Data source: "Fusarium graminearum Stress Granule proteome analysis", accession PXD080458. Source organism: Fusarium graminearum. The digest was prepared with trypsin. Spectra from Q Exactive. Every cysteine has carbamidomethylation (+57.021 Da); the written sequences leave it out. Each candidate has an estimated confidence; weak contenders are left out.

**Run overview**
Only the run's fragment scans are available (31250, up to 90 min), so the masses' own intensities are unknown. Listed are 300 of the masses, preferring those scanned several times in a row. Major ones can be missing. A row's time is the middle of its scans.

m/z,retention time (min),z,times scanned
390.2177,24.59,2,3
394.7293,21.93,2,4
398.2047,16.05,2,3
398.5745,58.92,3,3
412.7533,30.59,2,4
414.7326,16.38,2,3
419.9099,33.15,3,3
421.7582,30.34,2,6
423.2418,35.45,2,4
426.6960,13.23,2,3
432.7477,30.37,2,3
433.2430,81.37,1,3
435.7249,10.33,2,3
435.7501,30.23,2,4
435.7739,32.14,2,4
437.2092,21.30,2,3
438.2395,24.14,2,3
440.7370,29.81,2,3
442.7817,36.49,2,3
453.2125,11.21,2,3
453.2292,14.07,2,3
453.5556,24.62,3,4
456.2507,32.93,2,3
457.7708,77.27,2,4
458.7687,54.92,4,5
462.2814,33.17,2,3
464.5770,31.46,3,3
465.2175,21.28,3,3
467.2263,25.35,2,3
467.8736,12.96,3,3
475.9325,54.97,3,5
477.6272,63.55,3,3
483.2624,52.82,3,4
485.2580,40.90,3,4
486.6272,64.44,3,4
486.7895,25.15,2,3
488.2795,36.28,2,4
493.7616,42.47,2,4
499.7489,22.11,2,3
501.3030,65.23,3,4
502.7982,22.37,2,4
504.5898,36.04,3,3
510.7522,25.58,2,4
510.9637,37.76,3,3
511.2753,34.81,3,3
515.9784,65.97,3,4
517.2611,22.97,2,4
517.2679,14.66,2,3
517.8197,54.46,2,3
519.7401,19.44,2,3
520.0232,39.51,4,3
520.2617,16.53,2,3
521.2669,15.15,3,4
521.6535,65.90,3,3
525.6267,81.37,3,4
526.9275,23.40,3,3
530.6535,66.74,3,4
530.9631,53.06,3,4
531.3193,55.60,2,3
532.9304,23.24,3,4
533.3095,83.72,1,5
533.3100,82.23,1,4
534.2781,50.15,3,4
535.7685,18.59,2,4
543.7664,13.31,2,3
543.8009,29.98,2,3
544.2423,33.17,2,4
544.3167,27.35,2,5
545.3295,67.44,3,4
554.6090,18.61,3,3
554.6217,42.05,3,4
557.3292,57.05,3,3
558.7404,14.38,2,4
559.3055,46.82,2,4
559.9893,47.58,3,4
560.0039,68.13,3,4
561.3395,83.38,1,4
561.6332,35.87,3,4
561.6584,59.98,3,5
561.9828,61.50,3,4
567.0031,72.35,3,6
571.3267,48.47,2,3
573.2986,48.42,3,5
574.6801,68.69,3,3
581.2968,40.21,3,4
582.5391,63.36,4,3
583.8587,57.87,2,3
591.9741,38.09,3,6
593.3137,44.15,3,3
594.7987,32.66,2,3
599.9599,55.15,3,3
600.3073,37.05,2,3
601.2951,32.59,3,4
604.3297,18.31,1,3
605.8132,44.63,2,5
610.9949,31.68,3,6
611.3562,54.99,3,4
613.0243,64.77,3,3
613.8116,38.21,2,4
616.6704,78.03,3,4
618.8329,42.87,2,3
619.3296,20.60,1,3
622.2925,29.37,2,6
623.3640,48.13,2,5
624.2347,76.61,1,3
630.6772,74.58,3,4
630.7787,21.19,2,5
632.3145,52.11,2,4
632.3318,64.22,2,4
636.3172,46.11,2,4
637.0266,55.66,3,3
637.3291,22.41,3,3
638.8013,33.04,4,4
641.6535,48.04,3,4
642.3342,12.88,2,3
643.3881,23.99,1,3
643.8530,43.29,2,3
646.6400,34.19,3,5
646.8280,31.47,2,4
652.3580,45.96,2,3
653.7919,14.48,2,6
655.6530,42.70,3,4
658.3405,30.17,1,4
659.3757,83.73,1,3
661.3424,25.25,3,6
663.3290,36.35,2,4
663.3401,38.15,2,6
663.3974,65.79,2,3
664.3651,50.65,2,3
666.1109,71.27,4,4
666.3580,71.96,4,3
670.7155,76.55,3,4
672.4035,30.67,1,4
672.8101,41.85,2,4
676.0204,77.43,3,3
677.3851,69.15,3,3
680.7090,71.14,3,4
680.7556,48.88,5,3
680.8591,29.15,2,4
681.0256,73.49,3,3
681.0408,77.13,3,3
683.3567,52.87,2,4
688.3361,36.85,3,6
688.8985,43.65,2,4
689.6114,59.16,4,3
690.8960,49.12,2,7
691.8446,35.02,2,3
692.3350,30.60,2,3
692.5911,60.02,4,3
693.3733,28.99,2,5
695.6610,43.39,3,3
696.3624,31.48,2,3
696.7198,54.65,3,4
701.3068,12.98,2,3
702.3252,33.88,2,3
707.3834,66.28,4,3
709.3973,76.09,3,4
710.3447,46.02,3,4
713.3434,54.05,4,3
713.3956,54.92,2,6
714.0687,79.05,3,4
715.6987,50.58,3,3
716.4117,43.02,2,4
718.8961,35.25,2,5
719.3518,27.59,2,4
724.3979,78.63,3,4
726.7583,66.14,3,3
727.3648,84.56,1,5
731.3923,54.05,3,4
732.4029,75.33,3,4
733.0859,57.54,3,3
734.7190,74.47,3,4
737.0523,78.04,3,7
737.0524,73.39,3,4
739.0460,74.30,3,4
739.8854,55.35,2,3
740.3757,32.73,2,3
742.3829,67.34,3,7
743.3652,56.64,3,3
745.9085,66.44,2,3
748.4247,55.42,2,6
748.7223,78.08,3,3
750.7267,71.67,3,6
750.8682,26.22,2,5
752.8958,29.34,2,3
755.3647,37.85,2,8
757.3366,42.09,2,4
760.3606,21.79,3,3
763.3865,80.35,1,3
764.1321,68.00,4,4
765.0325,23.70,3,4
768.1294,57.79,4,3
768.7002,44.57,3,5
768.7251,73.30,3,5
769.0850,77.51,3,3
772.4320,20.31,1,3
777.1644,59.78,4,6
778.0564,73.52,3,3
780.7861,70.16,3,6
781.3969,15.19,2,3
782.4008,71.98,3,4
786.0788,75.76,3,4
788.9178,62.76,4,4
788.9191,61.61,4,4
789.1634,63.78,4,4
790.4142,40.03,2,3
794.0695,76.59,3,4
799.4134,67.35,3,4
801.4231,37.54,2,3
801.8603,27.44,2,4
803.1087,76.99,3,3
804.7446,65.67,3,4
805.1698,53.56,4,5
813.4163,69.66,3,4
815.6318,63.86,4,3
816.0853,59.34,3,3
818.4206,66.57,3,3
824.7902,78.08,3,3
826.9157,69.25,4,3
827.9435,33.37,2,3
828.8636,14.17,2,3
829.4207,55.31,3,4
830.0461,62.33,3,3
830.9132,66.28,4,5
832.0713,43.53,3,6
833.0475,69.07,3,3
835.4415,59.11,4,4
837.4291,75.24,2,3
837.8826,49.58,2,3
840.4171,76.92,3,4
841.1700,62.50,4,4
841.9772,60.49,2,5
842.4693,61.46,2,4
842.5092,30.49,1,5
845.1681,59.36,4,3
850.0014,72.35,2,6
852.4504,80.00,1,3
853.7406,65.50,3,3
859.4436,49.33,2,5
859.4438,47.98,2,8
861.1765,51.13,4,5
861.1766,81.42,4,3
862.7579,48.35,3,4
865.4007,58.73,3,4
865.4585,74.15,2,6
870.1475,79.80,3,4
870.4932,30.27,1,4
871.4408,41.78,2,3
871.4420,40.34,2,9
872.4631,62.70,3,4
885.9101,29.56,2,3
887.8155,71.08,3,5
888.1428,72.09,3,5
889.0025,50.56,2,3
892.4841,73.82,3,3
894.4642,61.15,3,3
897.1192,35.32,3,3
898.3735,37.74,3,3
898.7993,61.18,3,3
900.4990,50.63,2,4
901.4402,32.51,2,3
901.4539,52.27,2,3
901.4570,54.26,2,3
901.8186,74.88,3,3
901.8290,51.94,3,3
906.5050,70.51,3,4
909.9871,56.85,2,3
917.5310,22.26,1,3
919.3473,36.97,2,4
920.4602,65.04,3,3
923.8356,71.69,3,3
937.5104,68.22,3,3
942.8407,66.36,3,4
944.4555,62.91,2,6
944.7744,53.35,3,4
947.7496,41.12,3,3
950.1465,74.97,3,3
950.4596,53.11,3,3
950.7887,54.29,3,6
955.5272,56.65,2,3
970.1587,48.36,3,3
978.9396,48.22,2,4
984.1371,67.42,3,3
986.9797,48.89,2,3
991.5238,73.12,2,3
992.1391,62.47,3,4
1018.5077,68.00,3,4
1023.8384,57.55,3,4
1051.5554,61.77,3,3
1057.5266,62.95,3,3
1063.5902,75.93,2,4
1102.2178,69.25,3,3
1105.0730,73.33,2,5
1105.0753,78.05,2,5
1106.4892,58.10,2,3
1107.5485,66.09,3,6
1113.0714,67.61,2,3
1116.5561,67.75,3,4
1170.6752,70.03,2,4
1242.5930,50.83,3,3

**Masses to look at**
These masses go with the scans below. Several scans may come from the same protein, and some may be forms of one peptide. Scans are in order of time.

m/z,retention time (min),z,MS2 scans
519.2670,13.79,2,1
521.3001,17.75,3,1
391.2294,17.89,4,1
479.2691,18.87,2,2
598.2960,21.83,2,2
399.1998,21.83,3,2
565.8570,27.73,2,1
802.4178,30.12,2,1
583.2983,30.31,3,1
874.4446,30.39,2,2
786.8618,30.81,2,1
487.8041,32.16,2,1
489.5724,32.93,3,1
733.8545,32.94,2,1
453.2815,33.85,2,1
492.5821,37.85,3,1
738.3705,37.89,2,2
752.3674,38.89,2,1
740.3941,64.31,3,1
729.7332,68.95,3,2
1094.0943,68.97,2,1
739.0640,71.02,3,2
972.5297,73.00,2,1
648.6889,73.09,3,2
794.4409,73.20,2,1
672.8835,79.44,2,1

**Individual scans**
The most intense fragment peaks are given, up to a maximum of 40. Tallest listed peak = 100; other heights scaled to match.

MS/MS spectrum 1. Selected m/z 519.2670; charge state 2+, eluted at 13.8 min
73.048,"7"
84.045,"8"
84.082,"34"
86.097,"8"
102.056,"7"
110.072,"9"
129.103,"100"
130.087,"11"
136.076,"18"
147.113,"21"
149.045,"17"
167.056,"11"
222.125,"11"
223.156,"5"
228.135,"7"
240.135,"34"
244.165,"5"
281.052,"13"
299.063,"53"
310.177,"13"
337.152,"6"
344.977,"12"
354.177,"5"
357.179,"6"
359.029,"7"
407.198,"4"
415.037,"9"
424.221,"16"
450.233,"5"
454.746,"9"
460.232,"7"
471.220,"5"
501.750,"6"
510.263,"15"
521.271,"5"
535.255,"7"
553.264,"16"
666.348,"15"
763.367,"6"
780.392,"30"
Sequence: EKNLENYK 99%
Assignments: 84.045 imm(E-H2O), 84.082 imm(K-NH3), 86.097 imm(L/I), 102.056 a1, 129.103 y1-H2O, 130.087 y1-NH3, 136.076 imm(Y), 147.113 y1, 228.135 int(NL), 240.135 b2-H2O, 310.177 y2, 354.177 b3-H2O, 357.179 int(NLE), 407.198 y3-NH3, 424.221 y3, 454.746 y7 2+, 471.220 int(NLEN), 510.263 prec-H2O 2+, 535.255 y4-H2O, 553.264 y4, 666.348 y5, 763.367 y6-NH3, 780.392 y6

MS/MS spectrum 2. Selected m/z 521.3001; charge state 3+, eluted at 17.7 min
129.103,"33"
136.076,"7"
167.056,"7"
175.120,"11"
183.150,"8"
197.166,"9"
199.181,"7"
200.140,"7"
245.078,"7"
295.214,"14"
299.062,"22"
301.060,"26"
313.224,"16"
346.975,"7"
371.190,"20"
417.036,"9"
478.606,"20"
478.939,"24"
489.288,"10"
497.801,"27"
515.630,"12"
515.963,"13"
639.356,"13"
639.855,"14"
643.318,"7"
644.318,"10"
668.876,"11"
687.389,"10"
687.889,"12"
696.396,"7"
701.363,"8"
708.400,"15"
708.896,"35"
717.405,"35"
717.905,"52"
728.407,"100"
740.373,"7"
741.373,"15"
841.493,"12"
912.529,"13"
Sequence: KPINDERLPARPR 90%
Assignments: 175.120 y1, 478.606 y12 3+, 478.939 y12 3+ iso1, 489.288 y8-NH3 2+, 497.801 y8 2+, 515.630 prec-NH3 3+, 515.963 prec-NH3 3+ iso1, 668.876 y11 2+, 708.400 y12-H2O 2+, 708.896 y12-NH3 2+, 717.405 y12 2+, 717.905 y12 2+ iso1

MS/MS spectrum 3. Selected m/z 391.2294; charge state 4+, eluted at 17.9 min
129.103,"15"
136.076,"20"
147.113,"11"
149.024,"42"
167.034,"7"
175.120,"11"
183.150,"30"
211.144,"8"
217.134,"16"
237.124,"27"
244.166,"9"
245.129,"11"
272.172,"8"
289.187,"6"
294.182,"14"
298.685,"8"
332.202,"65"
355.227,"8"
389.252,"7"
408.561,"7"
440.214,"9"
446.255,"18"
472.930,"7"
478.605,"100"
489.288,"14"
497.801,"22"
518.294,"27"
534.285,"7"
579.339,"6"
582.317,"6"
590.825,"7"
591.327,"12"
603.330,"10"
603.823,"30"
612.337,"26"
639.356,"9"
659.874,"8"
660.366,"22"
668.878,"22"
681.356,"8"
Same neutral mass as scan 2, in a different charge state and at about the same time. Shared peaks include that scan's y1, y8 2+, y11 2+ and y12 3+.
Sequence: KPINDERLPARPR 99%
Assignments: 175.120 y1, 183.150 int(PI-CO), 211.144 int(PI), 272.172 y2, 289.187 y7 3+, 298.685 y5 2+, 332.202 y8 3+, 355.227 y6 2+, 408.561 y10 3+, 440.214 int(PIND), 446.255 y11 3+, 478.605 y12 3+, 489.288 y8-NH3 2+, 497.801 y8 2+, 579.339 y5-NH3, 603.330 y10-H2O 2+, 603.823 y10-NH3 2+, 612.337 y10 2+, 659.874 y11-H2O 2+, 660.366 y11-NH3 2+, 668.878 y11 2+

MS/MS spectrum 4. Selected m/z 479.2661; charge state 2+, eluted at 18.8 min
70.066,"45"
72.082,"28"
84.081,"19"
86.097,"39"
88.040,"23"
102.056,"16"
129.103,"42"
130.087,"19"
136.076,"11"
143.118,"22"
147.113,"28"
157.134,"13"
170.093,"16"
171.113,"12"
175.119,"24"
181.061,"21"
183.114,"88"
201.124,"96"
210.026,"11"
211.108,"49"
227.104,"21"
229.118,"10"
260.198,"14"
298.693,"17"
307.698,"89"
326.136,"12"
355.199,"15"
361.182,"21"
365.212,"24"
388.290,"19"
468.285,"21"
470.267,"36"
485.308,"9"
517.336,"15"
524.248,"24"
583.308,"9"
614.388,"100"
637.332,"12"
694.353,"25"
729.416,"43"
Sequence: EVDPEKLK 99%
Assignments: 70.066 imm(P), 72.082 imm(V), 84.081 imm(K-NH3), 86.097 imm(L/I), 88.040 imm(D), 102.056 a1, 129.103 y1-H2O, 130.087 y1-NH3, 147.113 y1, 201.124 a2, 211.108 b2-H2O, 227.104 int(PE), 229.118 b2, 260.198 y2, 298.693 y5-H2O 2+, 307.698 y5 2+, 326.136 b3-H2O, 355.199 int(PEK), 365.212 y6 2+, 388.290 y3, 468.285 int(PEKL), 470.267 prec-H2O 2+, 517.336 y4, 614.388 y5, 729.416 y6
Looks chimeric with: NM[Oxidation]GLYGER (2+, m/z 478.22): 175.119 y1, 361.182 y3, 524.248 y4, 637.332 y5, 694.353 y6

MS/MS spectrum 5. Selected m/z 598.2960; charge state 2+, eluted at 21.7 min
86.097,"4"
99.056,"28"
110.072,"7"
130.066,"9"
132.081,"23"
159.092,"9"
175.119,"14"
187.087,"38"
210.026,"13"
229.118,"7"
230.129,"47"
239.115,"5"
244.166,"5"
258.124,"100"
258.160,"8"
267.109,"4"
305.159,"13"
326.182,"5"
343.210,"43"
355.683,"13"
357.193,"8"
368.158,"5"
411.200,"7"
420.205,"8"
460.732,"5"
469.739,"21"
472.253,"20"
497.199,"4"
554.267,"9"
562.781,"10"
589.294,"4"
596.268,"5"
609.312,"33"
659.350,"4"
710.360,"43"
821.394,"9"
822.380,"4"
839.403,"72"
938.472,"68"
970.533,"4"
Sequence: AWVETHEPAR 99%
Assignments: 110.072 imm(H), 159.092 imm(W), 175.119 y1, 229.118 int(VE), 230.129 a2, 239.115 int(TH), 258.124 b2, 267.109 int(HE), 305.159 y5 2+, 326.182 y3-NH3, 343.210 y3, 355.683 y6 2+, 357.193 b3, 368.158 int(ETH), 411.200 y7-H2O 2+, 420.205 y7 2+, 460.732 y8-H2O 2+, 469.739 y8 2+, 472.253 y4, 497.199 int(ETHE), 554.267 y9-NH3 2+, 562.781 y9 2+, 589.294 prec-H2O 2+, 609.312 y5, 710.360 y6, 821.394 y7-H2O, 822.380 y7-NH3, 839.403 y7, 938.472 y8

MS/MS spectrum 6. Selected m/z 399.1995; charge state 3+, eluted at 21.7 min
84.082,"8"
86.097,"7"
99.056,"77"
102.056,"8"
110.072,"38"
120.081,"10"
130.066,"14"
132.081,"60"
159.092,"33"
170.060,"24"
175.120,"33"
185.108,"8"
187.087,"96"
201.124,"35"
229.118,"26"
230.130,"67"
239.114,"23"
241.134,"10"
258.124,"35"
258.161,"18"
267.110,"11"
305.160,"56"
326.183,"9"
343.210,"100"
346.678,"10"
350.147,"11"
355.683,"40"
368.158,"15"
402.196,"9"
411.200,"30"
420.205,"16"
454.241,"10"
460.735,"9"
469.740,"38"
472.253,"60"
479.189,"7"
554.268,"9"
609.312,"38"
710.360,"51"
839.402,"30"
Same neutral mass as scan 5, at another charge and at about the same time. The peaks in common include that scan's y4, y5, y5 2+, y6, y6 2+, y7, y7 2+ and y8 2+.
Sequence: AWVETHEPAR 99%
Assignments: 102.056 imm(E), 110.072 imm(H), 159.092 imm(W), 175.120 y1, 201.124 int(VE-CO), 229.118 int(VE), 230.130 a2, 239.114 int(TH), 258.124 b2, 267.110 int(HE), 305.160 y5 2+, 326.183 y3-NH3, 343.210 y3, 346.678 y6-H2O 2+, 350.147 int(ETH-H2O), 355.683 y6 2+, 368.158 int(ETH), 411.200 y7-H2O 2+, 420.205 y7 2+, 454.241 y4-H2O, 460.735 y8-H2O 2+, 469.740 y8 2+, 472.253 y4, 554.268 y9-NH3 2+, 609.312 y5, 710.360 y6, 839.402 y7

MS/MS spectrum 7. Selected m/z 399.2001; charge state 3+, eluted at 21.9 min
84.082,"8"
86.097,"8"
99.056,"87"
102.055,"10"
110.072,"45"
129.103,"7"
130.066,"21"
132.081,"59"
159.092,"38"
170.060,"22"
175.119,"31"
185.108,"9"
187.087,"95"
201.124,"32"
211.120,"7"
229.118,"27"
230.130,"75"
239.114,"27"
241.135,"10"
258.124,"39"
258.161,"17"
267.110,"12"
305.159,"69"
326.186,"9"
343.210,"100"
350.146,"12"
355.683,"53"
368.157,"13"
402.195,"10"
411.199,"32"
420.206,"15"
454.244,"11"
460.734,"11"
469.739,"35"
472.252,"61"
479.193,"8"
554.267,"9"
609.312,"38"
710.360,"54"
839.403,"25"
The same neutral mass as scan 5, in a different charge state and at about the same time. The peaks in common include that scan's y4, y5, y5 2+, y6, y6 2+, y7, y7 2+ and y8 2+.
Sequence: AWVETHEPAR 99%
Assignments: 102.055 imm(E), 110.072 imm(H), 159.092 imm(W), 175.119 y1, 201.124 int(VE-CO), 211.120 int(TH-CO), 229.118 int(VE), 230.130 a2, 239.114 int(TH), 258.124 b2, 267.110 int(HE), 305.159 y5 2+, 326.186 y3-NH3, 343.210 y3, 350.146 int(ETH-H2O), 355.683 y6 2+, 368.157 int(ETH), 411.199 y7-H2O 2+, 420.206 y7 2+, 454.244 y4-H2O, 460.734 y8-H2O 2+, 469.739 y8 2+, 472.252 y4, 554.267 y9-NH3 2+, 609.312 y5, 710.360 y6, 839.403 y7

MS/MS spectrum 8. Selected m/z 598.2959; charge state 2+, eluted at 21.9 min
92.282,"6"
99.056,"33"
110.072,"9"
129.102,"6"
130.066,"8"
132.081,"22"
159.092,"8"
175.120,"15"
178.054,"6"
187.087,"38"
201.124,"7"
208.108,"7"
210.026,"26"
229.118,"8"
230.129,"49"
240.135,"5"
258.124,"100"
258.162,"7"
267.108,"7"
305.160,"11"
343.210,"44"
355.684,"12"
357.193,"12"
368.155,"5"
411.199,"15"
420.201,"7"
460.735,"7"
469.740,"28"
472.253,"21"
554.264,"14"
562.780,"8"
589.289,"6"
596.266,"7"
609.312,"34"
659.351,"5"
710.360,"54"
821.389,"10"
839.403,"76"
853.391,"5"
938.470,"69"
The same precursor as scan 5 and at about the same time. The peaks in common include scan 5's y5 2+, y6, y6 2+, y7, y7 2+, y8, y8 2+ and y9 2+.
Sequence: AWVETHEPAR 99%
Assignments: 110.072 imm(H), 159.092 imm(W), 175.120 y1, 201.124 int(VE-CO), 229.118 int(VE), 230.129 a2, 258.124 b2, 267.108 int(HE), 305.160 y5 2+, 343.210 y3, 355.684 y6 2+, 357.193 b3, 368.155 int(ETH), 411.199 y7-H2O 2+, 420.201 y7 2+, 460.735 y8-H2O 2+, 469.740 y8 2+, 472.253 y4, 554.264 y9-NH3 2+, 562.780 y9 2+, 589.289 prec-H2O 2+, 609.312 y5, 710.360 y6, 821.389 y7-H2O, 839.403 y7, 853.391 b7, 938.470 y8

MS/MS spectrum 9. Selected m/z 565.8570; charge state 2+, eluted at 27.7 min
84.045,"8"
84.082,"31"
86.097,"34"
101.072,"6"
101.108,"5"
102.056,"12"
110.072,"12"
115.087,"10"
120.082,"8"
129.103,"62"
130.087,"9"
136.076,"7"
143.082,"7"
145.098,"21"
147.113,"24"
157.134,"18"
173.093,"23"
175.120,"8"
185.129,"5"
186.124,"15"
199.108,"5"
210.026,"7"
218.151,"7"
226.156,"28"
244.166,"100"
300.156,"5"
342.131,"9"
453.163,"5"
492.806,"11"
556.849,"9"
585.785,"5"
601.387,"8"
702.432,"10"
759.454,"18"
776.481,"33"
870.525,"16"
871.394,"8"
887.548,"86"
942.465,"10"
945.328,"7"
Sequence: RLAFLTGKPK 99%
Assignments: 84.082 imm(K-NH3), 86.097 imm(L/I), 101.108 imm(K), 120.082 imm(F), 129.103 y1-H2O, 130.087 y1-NH3, 147.113 y1, 157.134 int(LA-CO), 185.129 int(LA), 186.124 int(GK), 226.156 y2-H2O, 244.166 y2, 492.806 b9 2+, 556.849 prec-H2O 2+, 601.387 b5, 702.432 b6, 759.454 b7, 870.525 b8-NH3, 887.548 b8

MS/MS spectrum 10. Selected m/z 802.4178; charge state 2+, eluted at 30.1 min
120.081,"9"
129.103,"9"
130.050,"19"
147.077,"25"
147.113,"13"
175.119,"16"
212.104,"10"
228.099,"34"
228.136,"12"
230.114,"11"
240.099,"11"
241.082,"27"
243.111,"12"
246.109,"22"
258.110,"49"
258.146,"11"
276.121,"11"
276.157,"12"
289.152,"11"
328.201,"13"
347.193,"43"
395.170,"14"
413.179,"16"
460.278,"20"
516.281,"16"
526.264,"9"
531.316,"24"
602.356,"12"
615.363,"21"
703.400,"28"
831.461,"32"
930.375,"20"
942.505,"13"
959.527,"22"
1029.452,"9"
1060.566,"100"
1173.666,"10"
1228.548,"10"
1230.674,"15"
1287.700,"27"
Sequence: STGAGGITQQTAAIAEK 99%
Assignments: 129.103 y1-H2O, 147.113 y1, 212.104 int(TQ-H2O), 228.099 b3-H2O, 228.136 int(GGI), 230.114 int(TQ), 243.111 int(GAGG), 246.109 b3, 258.146 y2-H2O, 276.157 y2, 347.193 y3, 413.179 b6-H2O, 460.278 y4, 526.264 b7-H2O, 531.316 y5, 602.356 y6, 703.400 y7, 831.461 y8, 942.505 y9-NH3, 959.527 y9, 1060.566 y10, 1173.666 y11, 1230.674 y12, 1287.700 y13

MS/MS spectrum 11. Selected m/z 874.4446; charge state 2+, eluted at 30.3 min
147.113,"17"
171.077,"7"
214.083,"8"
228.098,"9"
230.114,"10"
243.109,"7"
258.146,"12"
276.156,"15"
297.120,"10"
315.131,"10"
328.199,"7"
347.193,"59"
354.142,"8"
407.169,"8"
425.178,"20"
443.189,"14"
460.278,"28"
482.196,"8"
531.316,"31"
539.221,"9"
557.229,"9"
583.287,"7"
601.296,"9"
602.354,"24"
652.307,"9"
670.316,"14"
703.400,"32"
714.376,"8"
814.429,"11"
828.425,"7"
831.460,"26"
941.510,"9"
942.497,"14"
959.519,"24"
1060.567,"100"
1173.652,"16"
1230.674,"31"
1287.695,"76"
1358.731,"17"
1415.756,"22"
Compared with scan 10, the neutral mass is about 144.05 Da heavier. Shared peaks include that scan's y6, y7, y8, y9, y10, y11, y12 and y13.
Sequence: GSSTGAGGITQQTAAIAEK 99%
Assignments: 147.113 y1, 214.083 b3-H2O, 230.114 int(TQ), 243.109 int(GAGG), 258.146 y2-H2O, 276.156 y2, 315.131 b4-H2O, 347.193 y3, 443.189 b6-H2O, 460.278 y4, 531.316 y5, 557.229 b8-H2O, 602.354 y6, 670.316 b9-H2O, 703.400 y7, 814.429 y8-NH3, 831.460 y8, 941.510 y9-H2O, 942.497 y9-NH3, 959.519 y9, 1060.567 y10, 1173.652 y11, 1230.674 y12, 1287.695 y13, 1358.731 y14, 1415.756 y15

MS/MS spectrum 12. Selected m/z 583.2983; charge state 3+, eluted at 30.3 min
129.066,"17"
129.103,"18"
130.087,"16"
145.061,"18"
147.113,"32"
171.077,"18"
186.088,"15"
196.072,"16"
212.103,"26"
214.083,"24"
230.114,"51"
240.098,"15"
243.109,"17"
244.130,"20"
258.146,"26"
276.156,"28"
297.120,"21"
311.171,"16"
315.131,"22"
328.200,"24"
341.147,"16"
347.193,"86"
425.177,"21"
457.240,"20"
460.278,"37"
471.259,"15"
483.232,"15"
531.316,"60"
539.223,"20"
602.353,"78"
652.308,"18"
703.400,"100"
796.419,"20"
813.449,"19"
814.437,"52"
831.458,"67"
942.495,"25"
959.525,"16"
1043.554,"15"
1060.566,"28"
Same neutral mass as scan 11, at another charge and at about the same time. Shared peaks include that scan's y3, y4, y5, y6, y7, y8, y9 and y10.
Sequence: GSSTGAGGITQQTAAIAEK 99%
Assignments: 129.066 int(GA), 129.103 y1-H2O, 130.087 y1-NH3, 145.061 b2, 147.113 y1, 186.088 int(GAG), 212.103 int(TQ-H2O), 214.083 b3-H2O, 230.114 int(TQ), 243.109 int(GAGG), 244.130 int(TAA), 258.146 y2-H2O, 276.156 y2, 315.131 b4-H2O, 347.193 y3, 460.278 y4, 471.259 y9-H2O 2+, 531.316 y5, 602.353 y6, 703.400 y7, 813.449 y8-H2O, 814.437 y8-NH3, 831.458 y8, 942.495 y9-NH3, 959.525 y9, 1060.566 y10

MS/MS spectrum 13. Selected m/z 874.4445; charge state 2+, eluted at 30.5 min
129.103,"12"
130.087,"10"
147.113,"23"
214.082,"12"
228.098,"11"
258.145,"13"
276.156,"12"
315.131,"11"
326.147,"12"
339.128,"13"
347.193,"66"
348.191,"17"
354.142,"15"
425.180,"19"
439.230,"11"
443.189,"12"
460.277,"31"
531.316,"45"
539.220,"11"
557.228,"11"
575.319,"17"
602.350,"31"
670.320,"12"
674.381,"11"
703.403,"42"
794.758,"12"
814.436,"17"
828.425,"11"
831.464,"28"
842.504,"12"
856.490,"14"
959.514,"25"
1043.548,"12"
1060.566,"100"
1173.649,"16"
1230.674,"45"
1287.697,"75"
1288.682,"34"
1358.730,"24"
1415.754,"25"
The same precursor as scan 11 and at about the same time. The peaks in common include that scan's y8, y9, y10, y11, y12, y13, y14 and y15.
Sequence: GSSTGAGGITQQTAAIAEK 99%
Assignments: 129.103 y1-H2O, 130.087 y1-NH3, 147.113 y1, 214.082 b3-H2O, 258.145 y2-H2O, 276.156 y2, 315.131 b4-H2O, 347.193 y3, 443.189 b6-H2O, 460.277 y4, 531.316 y5, 557.228 b8-H2O, 602.350 y6, 670.320 b9-H2O, 703.403 y7, 814.436 y8-NH3, 831.464 y8, 959.514 y9, 1043.548 y10-NH3, 1060.566 y10, 1173.649 y11, 1230.674 y12, 1287.697 y13, 1358.730 y14, 1415.754 y15

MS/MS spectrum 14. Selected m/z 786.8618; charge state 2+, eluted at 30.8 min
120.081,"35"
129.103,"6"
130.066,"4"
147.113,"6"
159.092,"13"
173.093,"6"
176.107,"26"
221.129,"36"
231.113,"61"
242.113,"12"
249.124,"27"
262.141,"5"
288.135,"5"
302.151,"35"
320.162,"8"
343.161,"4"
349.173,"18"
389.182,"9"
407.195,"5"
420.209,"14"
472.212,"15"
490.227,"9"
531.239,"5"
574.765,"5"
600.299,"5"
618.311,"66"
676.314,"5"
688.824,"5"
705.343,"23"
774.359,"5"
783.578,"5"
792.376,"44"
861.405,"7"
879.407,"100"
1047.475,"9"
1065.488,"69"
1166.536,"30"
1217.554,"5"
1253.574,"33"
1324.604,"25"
Sequence: FTASTWSSSPTASDK 99%
Assignments: 120.081 imm(F), 129.103 y1-H2O, 147.113 y1, 159.092 imm(W), 173.093 int(TA), 221.129 a2, 231.113 b2-H2O, 249.124 b2, 262.141 y2, 288.135 int(TW), 302.151 b3-H2O, 320.162 b3, 349.173 y3, 389.182 b4-H2O, 407.195 b4, 420.209 y4, 490.227 b5-H2O, 574.765 y11-H2O 2+, 600.299 y6-H2O, 618.311 y6, 676.314 b6-H2O, 705.343 y7, 774.359 y8-H2O, 792.376 y8, 861.405 y9-H2O, 879.407 y9, 1047.475 y10-H2O, 1065.488 y10, 1166.536 y11, 1253.574 y12, 1324.604 y13

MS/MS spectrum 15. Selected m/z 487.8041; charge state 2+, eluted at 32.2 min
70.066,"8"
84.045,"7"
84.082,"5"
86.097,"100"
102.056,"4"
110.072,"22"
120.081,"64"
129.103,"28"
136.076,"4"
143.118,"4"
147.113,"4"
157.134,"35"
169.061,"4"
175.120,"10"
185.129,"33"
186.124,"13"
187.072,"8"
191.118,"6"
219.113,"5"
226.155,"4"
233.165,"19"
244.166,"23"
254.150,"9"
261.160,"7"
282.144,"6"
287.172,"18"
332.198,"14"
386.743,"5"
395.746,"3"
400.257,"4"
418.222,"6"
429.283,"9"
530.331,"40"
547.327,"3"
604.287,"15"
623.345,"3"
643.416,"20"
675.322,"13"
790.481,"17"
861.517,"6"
Sequence: LAFLTGKPK 99%
Assignments: 70.066 imm(P), 84.082 imm(K-NH3), 86.097 imm(L/I), 120.081 imm(F), 129.103 y1-H2O, 147.113 y1, 157.134 a2, 185.129 b2, 186.124 int(GK), 191.118 int(AF-CO), 219.113 int(AF), 226.155 y2-H2O, 233.165 int(FL-CO), 244.166 y2, 261.160 int(FL), 287.172 int(TGK), 332.198 b3, 386.743 y7-H2O 2+, 395.746 y7 2+, 400.257 int(LTGK), 429.283 y4, 530.331 y5, 643.416 y6, 790.481 y7, 861.517 y8

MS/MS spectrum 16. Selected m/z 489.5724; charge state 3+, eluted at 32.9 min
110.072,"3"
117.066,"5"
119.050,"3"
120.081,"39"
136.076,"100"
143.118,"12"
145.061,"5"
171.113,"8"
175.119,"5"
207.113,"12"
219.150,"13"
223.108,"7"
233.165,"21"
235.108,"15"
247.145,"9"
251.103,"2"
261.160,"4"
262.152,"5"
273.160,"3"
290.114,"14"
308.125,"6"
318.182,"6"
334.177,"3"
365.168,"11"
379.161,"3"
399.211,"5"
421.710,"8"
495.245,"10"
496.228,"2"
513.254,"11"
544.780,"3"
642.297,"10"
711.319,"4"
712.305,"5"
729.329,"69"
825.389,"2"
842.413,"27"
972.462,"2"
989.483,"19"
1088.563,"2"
Sequence: GSYAVFISENHSR 99%
Assignments: 110.072 imm(H), 117.066 a2, 120.081 imm(F), 136.076 imm(Y), 143.118 int(AV-CO), 145.061 b2, 171.113 int(AV), 175.119 y1, 207.113 int(YA-CO), 219.150 int(VF-CO), 223.108 int(SY-CO), 233.165 int(FI-CO), 235.108 int(YA), 247.145 int(VF), 251.103 int(SY), 261.160 int(FI), 262.152 y2, 290.114 b3-H2O, 308.125 b3, 318.182 int(AVF), 334.177 int(YAV), 365.168 y6 2+, 379.161 b4, 399.211 y3, 421.710 y7 2+, 495.245 y8 2+, 496.228 y4-NH3, 513.254 y4, 544.780 y9 2+, 642.297 y5, 711.319 y6-H2O, 712.305 y6-NH3, 729.329 y6, 825.389 y7-NH3, 842.413 y7, 972.462 y8-NH3, 989.483 y8

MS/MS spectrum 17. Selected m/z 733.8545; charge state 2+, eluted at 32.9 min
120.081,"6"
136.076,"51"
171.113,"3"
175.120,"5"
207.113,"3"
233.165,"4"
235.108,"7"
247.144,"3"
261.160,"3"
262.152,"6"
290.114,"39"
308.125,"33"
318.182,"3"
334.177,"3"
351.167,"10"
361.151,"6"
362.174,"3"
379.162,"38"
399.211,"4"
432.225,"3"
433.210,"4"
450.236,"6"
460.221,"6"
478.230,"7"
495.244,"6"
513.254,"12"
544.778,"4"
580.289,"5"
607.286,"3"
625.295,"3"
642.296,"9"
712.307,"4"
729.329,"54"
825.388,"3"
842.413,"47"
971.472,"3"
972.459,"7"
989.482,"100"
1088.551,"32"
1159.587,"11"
Same neutral mass as scan 16, in a different charge state and at about the same time. The peaks in common include scan 16's y3, y4, y5, y6, y7, y8, y8 2+ and y9 2+.
Sequence: GSYAVFISENHSR 99%
Assignments: 120.081 imm(F), 136.076 imm(Y), 171.113 int(AV), 175.120 y1, 207.113 int(YA-CO), 233.165 int(FI-CO), 235.108 int(YA), 247.144 int(VF), 261.160 int(FI), 262.152 y2, 290.114 b3-H2O, 308.125 b3, 318.182 int(AVF), 334.177 int(YAV), 351.167 a4, 361.151 b4-H2O, 379.162 b4, 399.211 y3, 450.236 a5, 460.221 b5-H2O, 478.230 b5, 495.244 y8 2+, 513.254 y4, 544.778 y9 2+, 607.286 b6-H2O, 625.295 b6, 642.296 y5, 712.307 y6-NH3, 729.329 y6, 825.388 y7-NH3, 842.413 y7, 971.472 y8-H2O, 972.459 y8-NH3, 989.482 y8, 1088.551 y9, 1159.587 y10

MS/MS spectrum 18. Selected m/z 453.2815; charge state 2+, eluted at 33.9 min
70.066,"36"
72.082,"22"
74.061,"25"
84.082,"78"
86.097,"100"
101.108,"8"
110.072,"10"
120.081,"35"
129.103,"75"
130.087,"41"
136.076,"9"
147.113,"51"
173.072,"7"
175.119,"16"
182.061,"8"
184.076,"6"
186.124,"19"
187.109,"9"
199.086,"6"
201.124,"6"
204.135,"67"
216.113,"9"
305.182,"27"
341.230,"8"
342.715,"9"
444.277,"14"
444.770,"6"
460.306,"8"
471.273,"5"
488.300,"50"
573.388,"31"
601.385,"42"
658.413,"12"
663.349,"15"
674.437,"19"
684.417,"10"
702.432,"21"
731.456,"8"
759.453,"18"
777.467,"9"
Against scan 9, the neutral mass is about 225.15 Da lighter. Shared peaks include that scan's b5, b6, b7 and y1.
Sequence: RLAFLTGK 99%
Assignments: 74.061 imm(T), 84.082 imm(K-NH3), 86.097 imm(L/I), 101.108 imm(K), 120.081 imm(F), 129.103 y1-H2O, 130.087 y1-NH3, 147.113 y1, 186.124 y2-H2O, 187.109 y2-NH3, 201.124 y4-NH3 2+, 204.135 y2, 305.182 y3, 341.230 b3, 342.715 b6-H2O 2+, 444.277 prec-H2O 2+, 444.770 prec-NH3 2+, 460.306 a4, 471.273 b4-NH3, 488.300 b4, 573.388 a5, 601.385 b5, 674.437 a6, 684.417 b6-H2O, 702.432 b6, 731.456 a7, 759.453 b7

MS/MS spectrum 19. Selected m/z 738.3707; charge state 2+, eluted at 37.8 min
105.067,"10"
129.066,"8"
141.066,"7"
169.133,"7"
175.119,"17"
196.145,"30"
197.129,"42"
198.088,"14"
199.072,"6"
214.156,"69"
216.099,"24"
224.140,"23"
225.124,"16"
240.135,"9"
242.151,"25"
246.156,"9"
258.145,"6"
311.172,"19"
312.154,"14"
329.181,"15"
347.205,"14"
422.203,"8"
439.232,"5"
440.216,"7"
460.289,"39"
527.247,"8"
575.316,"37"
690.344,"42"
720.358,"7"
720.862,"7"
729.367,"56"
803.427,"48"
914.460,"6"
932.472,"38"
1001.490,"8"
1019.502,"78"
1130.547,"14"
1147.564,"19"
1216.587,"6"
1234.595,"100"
Sequence: QLSQSELDDLTAR 99%
Assignments: 175.119 y1, 198.088 int(SQ-H2O), 214.156 a2, 216.099 int(SQ), 224.140 b2-H2O, 225.124 b2-NH3, 242.151 b2, 246.156 y2, 311.172 b3-H2O, 312.154 b3-NH3, 329.181 b3, 347.205 y3, 439.232 b4-H2O, 440.216 b4-NH3, 460.289 y4, 527.247 b5-NH3, 575.316 y5, 690.344 y6, 729.367 prec-H2O 2+, 803.427 y7, 914.460 y8-H2O, 932.472 y8, 1001.490 y9-H2O, 1019.502 y9, 1147.564 y10, 1216.587 y11-H2O, 1234.595 y11

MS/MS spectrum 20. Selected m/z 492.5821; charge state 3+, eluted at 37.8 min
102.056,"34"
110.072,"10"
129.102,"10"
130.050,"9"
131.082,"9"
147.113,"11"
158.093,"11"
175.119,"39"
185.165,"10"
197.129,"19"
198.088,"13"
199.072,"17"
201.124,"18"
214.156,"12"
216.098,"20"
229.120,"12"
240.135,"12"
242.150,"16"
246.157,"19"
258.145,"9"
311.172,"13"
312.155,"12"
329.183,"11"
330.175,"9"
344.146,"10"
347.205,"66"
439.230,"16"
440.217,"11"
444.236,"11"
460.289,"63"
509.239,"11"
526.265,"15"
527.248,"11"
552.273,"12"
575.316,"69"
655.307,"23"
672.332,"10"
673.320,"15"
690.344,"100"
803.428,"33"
The same neutral mass as scan 19, at another charge and at about the same time. Shared peaks include scan 19's b3, y1, y2, y3, y4, y5, y6 and y7.
Sequence: QLSQSELDDLTAR 99%
Assignments: 102.056 imm(E), 158.093 y1-NH3, 175.119 y1, 198.088 int(SQ-H2O), 201.124 int(LS), 214.156 a2, 216.098 int(SQ), 229.120 int(LD), 242.150 b2, 246.157 y2, 311.172 b3-H2O, 312.155 b3-NH3, 329.183 b3, 330.175 y3-NH3, 344.146 int(LDD), 347.205 y3, 439.230 b4-H2O, 440.217 b4-NH3, 460.289 y4, 526.265 b5-H2O, 527.248 b5-NH3, 575.316 y5, 655.307 b6-H2O, 672.332 y6-H2O, 673.320 b6, 690.344 y6, 803.428 y7

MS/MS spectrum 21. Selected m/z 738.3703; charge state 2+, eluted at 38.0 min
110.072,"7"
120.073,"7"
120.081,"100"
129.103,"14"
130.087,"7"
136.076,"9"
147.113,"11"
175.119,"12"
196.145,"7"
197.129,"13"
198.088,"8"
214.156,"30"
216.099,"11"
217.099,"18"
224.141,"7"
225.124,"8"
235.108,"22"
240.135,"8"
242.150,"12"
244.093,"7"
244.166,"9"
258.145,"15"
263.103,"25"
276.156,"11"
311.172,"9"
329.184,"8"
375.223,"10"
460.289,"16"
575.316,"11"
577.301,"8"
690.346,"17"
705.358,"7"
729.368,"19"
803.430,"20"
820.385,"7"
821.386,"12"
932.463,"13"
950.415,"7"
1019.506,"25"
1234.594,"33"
Same precursor as scan 19 and at about the same time. Recurring here: scan 19's y1, y4, y5, y6, y7, y8, y9 and y11.
Sequence: QLSQSELDDLTAR 99%
Assignments: 175.119 y1, 198.088 int(SQ-H2O), 214.156 a2, 216.099 int(SQ), 224.141 b2-H2O, 225.124 b2-NH3, 242.150 b2, 311.172 b3-H2O, 329.184 b3, 460.289 y4, 575.316 y5, 690.346 y6, 729.368 prec-H2O 2+, 803.430 y7, 932.463 y8, 1019.506 y9, 1234.594 y11
Looks chimeric with: FDFNEDQMAVEK (2+, m/z 736.82): 147.113 y1, 263.103 b2, 276.156 y2, 375.223 y3, 577.301 y5, 705.358 y6, 820.385 y7

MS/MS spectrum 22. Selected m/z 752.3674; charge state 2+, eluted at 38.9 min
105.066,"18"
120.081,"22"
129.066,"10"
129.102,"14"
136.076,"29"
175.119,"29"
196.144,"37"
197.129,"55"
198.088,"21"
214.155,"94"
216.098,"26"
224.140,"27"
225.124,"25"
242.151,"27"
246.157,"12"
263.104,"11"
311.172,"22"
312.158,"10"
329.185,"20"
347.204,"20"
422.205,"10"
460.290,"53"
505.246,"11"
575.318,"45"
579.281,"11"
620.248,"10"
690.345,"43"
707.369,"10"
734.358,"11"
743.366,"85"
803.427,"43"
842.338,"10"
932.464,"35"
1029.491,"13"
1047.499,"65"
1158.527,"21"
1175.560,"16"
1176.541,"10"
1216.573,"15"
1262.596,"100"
Relative to scan 19, this peptide measures about 27.99 Da heavier. Recurring here: scan 19's y1, y2, y3, y4, y5, y6, y7 and y8. Shifted by that mass: that scan's y9 to 1047.499, y10 to 1175.560, y11 to 1262.596.
Sequence: QLSQS[Formyl]ELDDLTAR 90%
Assignments: 175.119 y1, 198.088 int(SQ-H2O), 214.155 a2, 216.098 int(SQ), 224.140 b2-H2O, 225.124 b2-NH3, 242.151 b2, 246.157 y2, 311.172 b3-H2O, 312.158 b3-NH3, 329.185 b3, 347.204 y3, 460.290 y4, 575.318 y5, 579.281 y10-H2O 2+, 690.345 y6, 743.366 prec-H2O 2+, 803.427 y7, 932.464 y8, 1029.491 y9-H2O, 1047.499 y9, 1158.527 y10-NH3, 1175.560 y10, 1262.596 y11

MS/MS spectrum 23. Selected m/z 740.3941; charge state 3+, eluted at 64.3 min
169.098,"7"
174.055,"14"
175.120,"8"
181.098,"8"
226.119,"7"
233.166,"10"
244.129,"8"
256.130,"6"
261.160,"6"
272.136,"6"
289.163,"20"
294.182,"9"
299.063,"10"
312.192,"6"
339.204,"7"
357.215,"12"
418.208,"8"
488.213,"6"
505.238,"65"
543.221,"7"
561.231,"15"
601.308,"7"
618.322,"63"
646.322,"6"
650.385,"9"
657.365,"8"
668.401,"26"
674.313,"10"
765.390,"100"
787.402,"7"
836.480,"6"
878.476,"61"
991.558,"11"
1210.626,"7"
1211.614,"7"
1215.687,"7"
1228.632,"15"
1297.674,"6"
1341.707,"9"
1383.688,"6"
Sequence: DKLPTLPASSW[Dioxidation]ILFISENR 85%; or something unlisted 15%
Assignments: 169.098 int(PA), 175.120 y1, 226.119 b2-H2O, 233.166 int(LF-CO), 244.129 b2, 256.130 int(PAS), 261.160 int(LF), 272.136 y2-NH3, 289.163 y2, 294.182 int(LPT-H2O), 312.192 int(LPT), 339.204 b3-H2O, 357.215 b3, 418.208 y3, 488.213 y4-NH3, 505.238 y4, 561.231 int(PASSW[Dioxidation]), 618.322 y5, 650.385 b6-H2O, 668.401 b6, 674.313 int(PASSW[Dioxidation]I), 765.390 y6, 836.480 b8, 878.476 y7, 991.558 y8, 1210.626 b11-H2O, 1228.632 b11, 1341.707 b12, 1383.688 y11

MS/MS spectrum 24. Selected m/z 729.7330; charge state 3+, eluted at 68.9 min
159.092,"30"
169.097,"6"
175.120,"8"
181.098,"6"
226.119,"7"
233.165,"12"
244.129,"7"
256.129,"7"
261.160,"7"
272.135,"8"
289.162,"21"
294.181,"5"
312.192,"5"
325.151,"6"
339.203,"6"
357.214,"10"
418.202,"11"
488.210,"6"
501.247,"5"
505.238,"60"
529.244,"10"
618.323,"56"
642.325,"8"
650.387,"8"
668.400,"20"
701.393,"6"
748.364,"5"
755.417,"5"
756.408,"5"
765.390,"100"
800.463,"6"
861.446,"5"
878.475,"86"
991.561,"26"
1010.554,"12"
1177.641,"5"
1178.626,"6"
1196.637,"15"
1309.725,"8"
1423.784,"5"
Relative to scan 23, this peptide measures about 31.98 Da lighter. Recurring here: scan 23's y1, y2, y3, y4, y5, y6, y7 and y8. Moved by the same mass: that scan's b11 to 1196.637, b12 to 1309.725.
Sequence: DKLPTLPASSWILFISENR 99%
Assignments: 159.092 imm(W), 169.097 int(PA), 175.120 y1, 226.119 b2-H2O, 233.165 int(LF-CO), 244.129 b2, 256.129 int(PAS), 261.160 int(LF), 272.135 y2-NH3, 289.162 y2, 294.181 int(LPT-H2O), 312.192 int(LPT), 339.203 b3-H2O, 357.214 b3, 418.202 y3, 488.210 y4-NH3, 505.238 y4, 529.244 int(PASSW), 618.323 y5, 642.325 int(PASSWI), 650.387 b6-H2O, 668.400 b6, 748.364 y6-NH3, 765.390 y6, 861.446 y7-NH3, 878.475 y7, 991.561 y8, 1010.554 b10, 1177.641 y9, 1178.626 b11-H2O, 1196.637 b11, 1309.725 b12

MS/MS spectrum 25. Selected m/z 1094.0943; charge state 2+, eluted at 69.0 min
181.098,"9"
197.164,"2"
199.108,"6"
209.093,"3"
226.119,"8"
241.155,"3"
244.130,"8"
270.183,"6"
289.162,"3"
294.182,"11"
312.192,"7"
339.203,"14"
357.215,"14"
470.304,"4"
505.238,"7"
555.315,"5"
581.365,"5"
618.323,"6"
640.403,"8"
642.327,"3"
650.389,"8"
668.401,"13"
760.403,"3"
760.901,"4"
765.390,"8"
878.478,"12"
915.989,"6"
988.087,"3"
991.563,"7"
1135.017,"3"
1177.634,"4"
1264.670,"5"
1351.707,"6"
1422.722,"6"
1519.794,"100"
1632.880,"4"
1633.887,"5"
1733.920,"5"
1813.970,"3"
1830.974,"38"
Same neutral mass as scan 24, in a different charge state and at about the same time. The peaks in common include that scan's b6, y2, y4, y5, y6, y7, y8 and y9.
Sequence: DKLPTLPASSWILFISENR 99%
Assignments: 181.098 int(PT-H2O), 199.108 int(PT), 226.119 b2-H2O, 244.130 b2, 289.162 y2, 294.182 int(LPT-H2O), 312.192 int(LPT), 339.203 b3-H2O, 357.215 b3, 505.238 y4, 555.315 b5, 618.323 y5, 640.403 a6, 642.327 int(PASSWI), 650.389 b6-H2O, 668.401 b6, 760.403 y13 2+, 760.901 y13 2+ iso1, 765.390 y6, 878.478 y7, 915.989 y16 2+, 991.563 y8, 1177.634 y9, 1264.670 y10, 1351.707 y11, 1519.794 y13, 1632.880 y14, 1633.887 y14 iso1, 1733.920 y15, 1813.970 y16-NH3, 1830.974 y16

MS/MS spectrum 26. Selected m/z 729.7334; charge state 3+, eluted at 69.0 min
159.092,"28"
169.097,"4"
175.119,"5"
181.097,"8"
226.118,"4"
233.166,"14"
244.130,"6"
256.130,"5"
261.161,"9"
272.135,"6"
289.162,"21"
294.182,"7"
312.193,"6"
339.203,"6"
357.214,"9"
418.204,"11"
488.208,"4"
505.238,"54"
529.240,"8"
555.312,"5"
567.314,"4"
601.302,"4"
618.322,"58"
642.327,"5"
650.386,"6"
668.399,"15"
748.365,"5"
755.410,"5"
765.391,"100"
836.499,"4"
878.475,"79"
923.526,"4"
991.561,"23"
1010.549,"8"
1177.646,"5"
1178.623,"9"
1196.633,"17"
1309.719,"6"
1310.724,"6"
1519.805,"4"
The same precursor as scan 24 and at about the same time. Shared peaks include that scan's y2, y3, y4, y5, y6, y7, y8 and y9.
Sequence: DKLPTLPASSWILFISENR 99%
Assignments: 159.092 imm(W), 169.097 int(PA), 175.119 y1, 226.118 b2-H2O, 233.166 int(LF-CO), 244.130 b2, 256.130 int(PAS), 261.161 int(LF), 272.135 y2-NH3, 289.162 y2, 294.182 int(LPT-H2O), 312.193 int(LPT), 339.203 b3-H2O, 357.214 b3, 418.204 y3, 488.208 y4-NH3, 505.238 y4, 529.240 int(PASSW), 555.312 b5, 567.314 int(PTLPAS), 618.322 y5, 642.327 int(PASSWI), 650.386 b6-H2O, 668.399 b6, 748.365 y6-NH3, 765.391 y6, 878.475 y7, 923.526 b9, 991.561 y8, 1010.549 b10, 1177.646 y9, 1178.623 b11-H2O, 1196.633 b11, 1309.719 b12, 1310.724 b12 iso1, 1519.805 y13

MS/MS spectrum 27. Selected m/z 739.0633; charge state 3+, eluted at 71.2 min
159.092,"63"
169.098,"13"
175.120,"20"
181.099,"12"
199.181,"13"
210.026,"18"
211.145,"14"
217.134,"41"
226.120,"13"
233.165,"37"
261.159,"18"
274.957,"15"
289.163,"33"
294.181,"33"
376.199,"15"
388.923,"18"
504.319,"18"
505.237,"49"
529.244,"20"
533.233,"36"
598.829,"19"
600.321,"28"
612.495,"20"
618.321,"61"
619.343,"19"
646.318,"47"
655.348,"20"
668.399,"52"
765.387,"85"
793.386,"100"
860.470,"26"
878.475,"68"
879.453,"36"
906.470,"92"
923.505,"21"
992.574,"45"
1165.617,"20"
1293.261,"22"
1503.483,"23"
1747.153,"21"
Against scan 26, the neutral mass is about 27.99 Da heavier. Recurring here: that scan's b6, y1 and y2. Shifted by that mass: that scan's y4 to 533.233, y5 to 646.318, y6 to 793.386, y7 to 906.470.
Sequence: DKLPTLPASSWILFIS[Formyl]ENR 60%; or DKLPTLPAS[Formyl]SWILFISENR 10%; or DKLPTLPASS[Formyl]WILFISENR 10%; or something unlisted 20%
Assignments, assuming the first: 159.092 imm(W), 169.098 int(PA), 175.120 y1, 211.145 int(LP), 226.120 b2-H2O, 233.165 int(LF-CO), 261.159 int(LF), 289.163 y2, 529.244 int(PASSW), 533.233 y4, 646.318 y5, 668.399 b6, 765.387 y13-H2O 2+, 793.386 y6, 906.470 y7

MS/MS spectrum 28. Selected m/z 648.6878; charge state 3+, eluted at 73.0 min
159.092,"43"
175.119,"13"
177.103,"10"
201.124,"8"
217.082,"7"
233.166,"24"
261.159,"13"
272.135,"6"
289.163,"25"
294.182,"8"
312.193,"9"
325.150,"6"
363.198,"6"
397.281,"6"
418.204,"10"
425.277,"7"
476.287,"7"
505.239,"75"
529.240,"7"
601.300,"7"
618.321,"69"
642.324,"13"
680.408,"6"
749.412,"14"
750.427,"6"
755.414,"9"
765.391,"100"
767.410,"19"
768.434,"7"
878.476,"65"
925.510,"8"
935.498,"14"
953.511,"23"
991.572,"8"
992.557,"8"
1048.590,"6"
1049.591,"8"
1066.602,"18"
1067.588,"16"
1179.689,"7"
Relative to scan 25, the neutral mass is about 243.13 Da lighter. Shared peaks include scan 25's y2, y4, y5, y6 and y7. Shifted by that mass: that scan's b6 to 425.277 (b4 here).
Sequence: LPTLPASSWILFISENR 90%
Assignments: 159.092 imm(W), 175.119 y1, 201.124 int(IS), 217.082 int(SE), 233.166 int(LF-CO), 261.159 int(LF), 272.135 y2-NH3, 289.163 y2, 294.182 b3-H2O, 312.193 b3, 397.281 a4, 418.204 y3, 425.277 b4, 505.239 y4, 529.240 int(PASSW), 601.300 y5-NH3, 618.321 y5, 642.324 int(PASSWI), 765.391 y6, 878.476 y7, 935.498 b9-H2O, 953.511 b9, 1048.590 b10-H2O, 1066.602 b10, 1179.689 b11

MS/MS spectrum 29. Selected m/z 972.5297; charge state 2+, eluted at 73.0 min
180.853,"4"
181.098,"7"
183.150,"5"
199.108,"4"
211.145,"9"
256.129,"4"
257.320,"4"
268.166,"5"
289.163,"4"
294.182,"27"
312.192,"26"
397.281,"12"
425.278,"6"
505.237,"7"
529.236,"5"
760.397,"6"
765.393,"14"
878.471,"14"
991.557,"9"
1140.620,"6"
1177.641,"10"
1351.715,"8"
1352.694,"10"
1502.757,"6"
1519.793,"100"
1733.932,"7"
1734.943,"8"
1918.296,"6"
Same neutral mass as scan 28, in a different charge state and at about the same time. Shared peaks include scan 28's b3, b4, y2, y4, y6 and y7.
Sequence: LPTLPASSWILFISENR 99%
Assignments: 181.098 int(PT-H2O), 183.150 a2, 199.108 int(PT), 211.145 b2, 256.129 int(PAS), 289.163 y2, 294.182 b3-H2O, 312.192 b3, 397.281 a4, 425.278 b4, 505.237 y4, 760.397 y13 2+, 765.393 y6, 878.471 y7, 991.557 y8, 1177.641 y9, 1351.715 y11, 1502.757 y13-NH3, 1519.793 y13, 1733.932 y15, 1734.943 y15 iso1

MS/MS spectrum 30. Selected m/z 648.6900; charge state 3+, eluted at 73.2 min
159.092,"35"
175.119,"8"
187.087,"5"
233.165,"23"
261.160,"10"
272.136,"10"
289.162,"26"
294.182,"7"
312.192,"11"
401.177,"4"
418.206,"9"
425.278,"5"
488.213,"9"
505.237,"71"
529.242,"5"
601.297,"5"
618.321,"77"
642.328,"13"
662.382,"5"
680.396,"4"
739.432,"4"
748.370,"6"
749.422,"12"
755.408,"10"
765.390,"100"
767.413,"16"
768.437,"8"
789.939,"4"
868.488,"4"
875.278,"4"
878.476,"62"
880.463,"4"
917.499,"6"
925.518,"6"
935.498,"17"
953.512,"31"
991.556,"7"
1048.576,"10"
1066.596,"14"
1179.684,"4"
The same neutral mass as scan 29, in a different charge state and at about the same time. Shared peaks include that scan's b3, b4, y2, y4, y6, y7 and y8.
Sequence: LPTLPASSWILFISENR 99%
Assignments: 159.092 imm(W), 175.119 y1, 233.165 int(LF-CO), 261.160 int(LF), 272.136 y2-NH3, 289.162 y2, 294.182 b3-H2O, 312.192 b3, 401.177 y3-NH3, 418.206 y3, 425.278 b4, 488.213 y4-NH3, 505.237 y4, 529.242 int(PASSW), 601.297 y5-NH3, 618.321 y5, 642.328 int(PASSWI), 662.382 b7-H2O, 680.396 b7, 748.370 y6-NH3, 749.422 b8-H2O, 765.390 y6, 878.476 y7, 925.518 a9, 935.498 b9-H2O, 953.512 b9, 991.556 y8, 1048.576 b10-H2O, 1066.596 b10, 1179.684 b11

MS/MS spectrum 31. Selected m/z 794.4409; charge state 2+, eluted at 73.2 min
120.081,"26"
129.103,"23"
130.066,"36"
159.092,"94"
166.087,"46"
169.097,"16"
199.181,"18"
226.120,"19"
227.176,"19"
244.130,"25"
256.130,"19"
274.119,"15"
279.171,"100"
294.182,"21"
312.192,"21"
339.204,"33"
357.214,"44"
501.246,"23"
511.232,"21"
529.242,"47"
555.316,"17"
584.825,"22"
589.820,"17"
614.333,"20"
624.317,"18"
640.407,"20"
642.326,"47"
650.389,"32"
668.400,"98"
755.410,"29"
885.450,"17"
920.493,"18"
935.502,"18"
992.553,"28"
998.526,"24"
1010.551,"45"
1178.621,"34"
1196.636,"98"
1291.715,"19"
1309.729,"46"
Against scan 25, this peptide measures about 599.31 Da lighter. Recurring here: scan 25's b2, b3, b5 and b6. Shifted by that mass: scan 25's y6 to 166.087 (y1 here), y7 to 279.171 (y2 here), y13 to 920.493 (y8 here).
Sequence: DKLPTLPASSWILF 99%
Assignments: 120.081 imm(F), 159.092 imm(W), 166.087 y1, 169.097 int(PA), 199.181 int(IL-CO), 226.120 b2-H2O, 227.176 int(IL), 244.130 b2, 256.130 int(PAS), 274.119 int(SW), 279.171 y2, 294.182 int(LPT-H2O), 312.192 int(LPT), 339.204 b3-H2O, 357.214 b3, 529.242 int(PASSW), 555.316 b5, 589.820 b11-H2O 2+, 640.407 a6, 642.326 int(PASSWI), 650.389 b6-H2O, 668.400 b6, 920.493 y8, 992.553 b10-H2O, 1010.551 b10, 1178.621 b11-H2O, 1196.636 b11, 1291.715 b12-H2O, 1309.729 b12

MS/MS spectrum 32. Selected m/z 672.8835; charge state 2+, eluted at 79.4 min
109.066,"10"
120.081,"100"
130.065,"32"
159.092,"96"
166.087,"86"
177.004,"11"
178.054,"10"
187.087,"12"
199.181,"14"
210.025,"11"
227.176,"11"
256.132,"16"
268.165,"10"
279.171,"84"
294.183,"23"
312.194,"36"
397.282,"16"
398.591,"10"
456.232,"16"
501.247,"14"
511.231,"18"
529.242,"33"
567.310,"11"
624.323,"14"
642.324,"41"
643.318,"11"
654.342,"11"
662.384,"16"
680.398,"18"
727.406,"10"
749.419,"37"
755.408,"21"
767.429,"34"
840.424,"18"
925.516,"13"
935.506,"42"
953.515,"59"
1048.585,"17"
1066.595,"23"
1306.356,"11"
Against scan 31, the neutral mass is about 243.11 Da lighter. Shared peaks include scan 31's y1 and y2. Moved by the same mass: that scan's b5 to 312.194 (b3 here), b10 to 767.429 (b8 here), b11 to 953.515 (b9 here), b12 to 1066.595 (b10 here).
Sequence: LPTLPASSWILF 99%
Assignments: 120.081 imm(F), 159.092 imm(W), 166.087 y1, 199.181 int(IL-CO), 227.176 int(IL), 256.132 int(PAS), 279.171 y2, 294.183 b3-H2O, 312.194 b3, 529.242 int(PASSW), 642.324 int(PASSWI), 662.384 b7-H2O, 680.398 b7, 749.419 b8-H2O, 767.429 b8, 925.516 a9, 935.506 b9-H2O, 953.515 b9, 1048.585 b10-H2O, 1066.595 b10

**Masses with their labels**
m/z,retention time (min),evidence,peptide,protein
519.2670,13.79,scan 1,EKNLENYK,HMG box domain-containing protein (A0A4E9DUW8)
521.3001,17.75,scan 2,KPINDERLPARPR,HMG box domain-containing protein (A0A4E9DUW8)
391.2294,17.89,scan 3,KPINDERLPARPR,HMG box domain-containing protein (A0A4E9DUW8)
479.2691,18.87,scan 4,EVDPEKLK,HMG box domain-containing protein (A0A4E9DUW8)
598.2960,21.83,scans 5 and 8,AWVETHEPAR,HMG box domain-containing protein (A0A4E9DUW8)
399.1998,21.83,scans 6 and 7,AWVETHEPAR,HMG box domain-containing protein (A0A4E9DUW8)
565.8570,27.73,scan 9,RLAFLTGKPK,HMG box domain-containing protein (A0A4E9DUW8)
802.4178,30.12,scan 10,STGAGGITQQTAAIAEK,HMG box domain-containing protein (A0A4E9DUW8)
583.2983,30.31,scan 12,GSSTGAGGITQQTAAIAEK,HMG box domain-containing protein (A0A4E9DUW8)
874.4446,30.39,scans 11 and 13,GSSTGAGGITQQTAAIAEK,HMG box domain-containing protein (A0A4E9DUW8)
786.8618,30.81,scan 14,FTASTWSSSPTASDK,HMG box domain-containing protein (A0A4E9DUW8)
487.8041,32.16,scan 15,LAFLTGKPK,HMG box domain-containing protein (A0A4E9DUW8)
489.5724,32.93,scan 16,GSYAVFISENHSR,HMG box domain-containing protein (A0A4E9DUW8)
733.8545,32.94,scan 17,GSYAVFISENHSR,HMG box domain-containing protein (A0A4E9DUW8)
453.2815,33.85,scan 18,RLAFLTGK,HMG box domain-containing protein (A0A4E9DUW8)
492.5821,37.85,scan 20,QLSQSELDDLTAR,HMG box domain-containing protein (A0A4E9DUW8)
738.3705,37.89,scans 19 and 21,QLSQSELDDLTAR,HMG box domain-containing protein (A0A4E9DUW8)
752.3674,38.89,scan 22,QLSQS[Formyl]ELDDLTAR,HMG box domain-containing protein (A0A4E9DUW8)
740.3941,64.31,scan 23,DKLPTLPASSW[Dioxidation]ILFISENR,HMG box domain-containing protein (A0A4E9DUW8)
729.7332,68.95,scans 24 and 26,DKLPTLPASSWILFISENR,HMG box domain-containing protein (A0A4E9DUW8)
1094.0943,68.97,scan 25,DKLPTLPASSWILFISENR,HMG box domain-containing protein (A0A4E9DUW8)
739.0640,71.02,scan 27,DKLPTLPASSWILFIS[Formyl]ENR (site uncertain),HMG box domain-containing protein (A0A4E9DUW8)
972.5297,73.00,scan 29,LPTLPASSWILFISENR,HMG box domain-containing protein (A0A4E9DUW8)
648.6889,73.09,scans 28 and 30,LPTLPASSWILFISENR,HMG box domain-containing protein (A0A4E9DUW8)
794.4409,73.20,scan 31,DKLPTLPASSWILF,HMG box domain-containing protein (A0A4E9DUW8)
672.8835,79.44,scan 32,LPTLPASSWILF,HMG box domain-containing protein (A0A4E9DUW8)

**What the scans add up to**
- Scans 1, 2, 3, 4, 5, 6, 7, 8, 9, 10, 11, 12, 13, 14, 15, 16, 17, 18, 19, 20, 21, 22, 23, 24, 25, 26, 27, 28, 29, 30, 31 and 32: 16 peptides of HMG box domain-containing protein (FUG_LOCUS257677, A0A4E9DUW8, Gibberella zeae). These scans cover residues 104-118, 178-185, 199-236, 239-251, 257-274 and 284-319 of its 379 residues.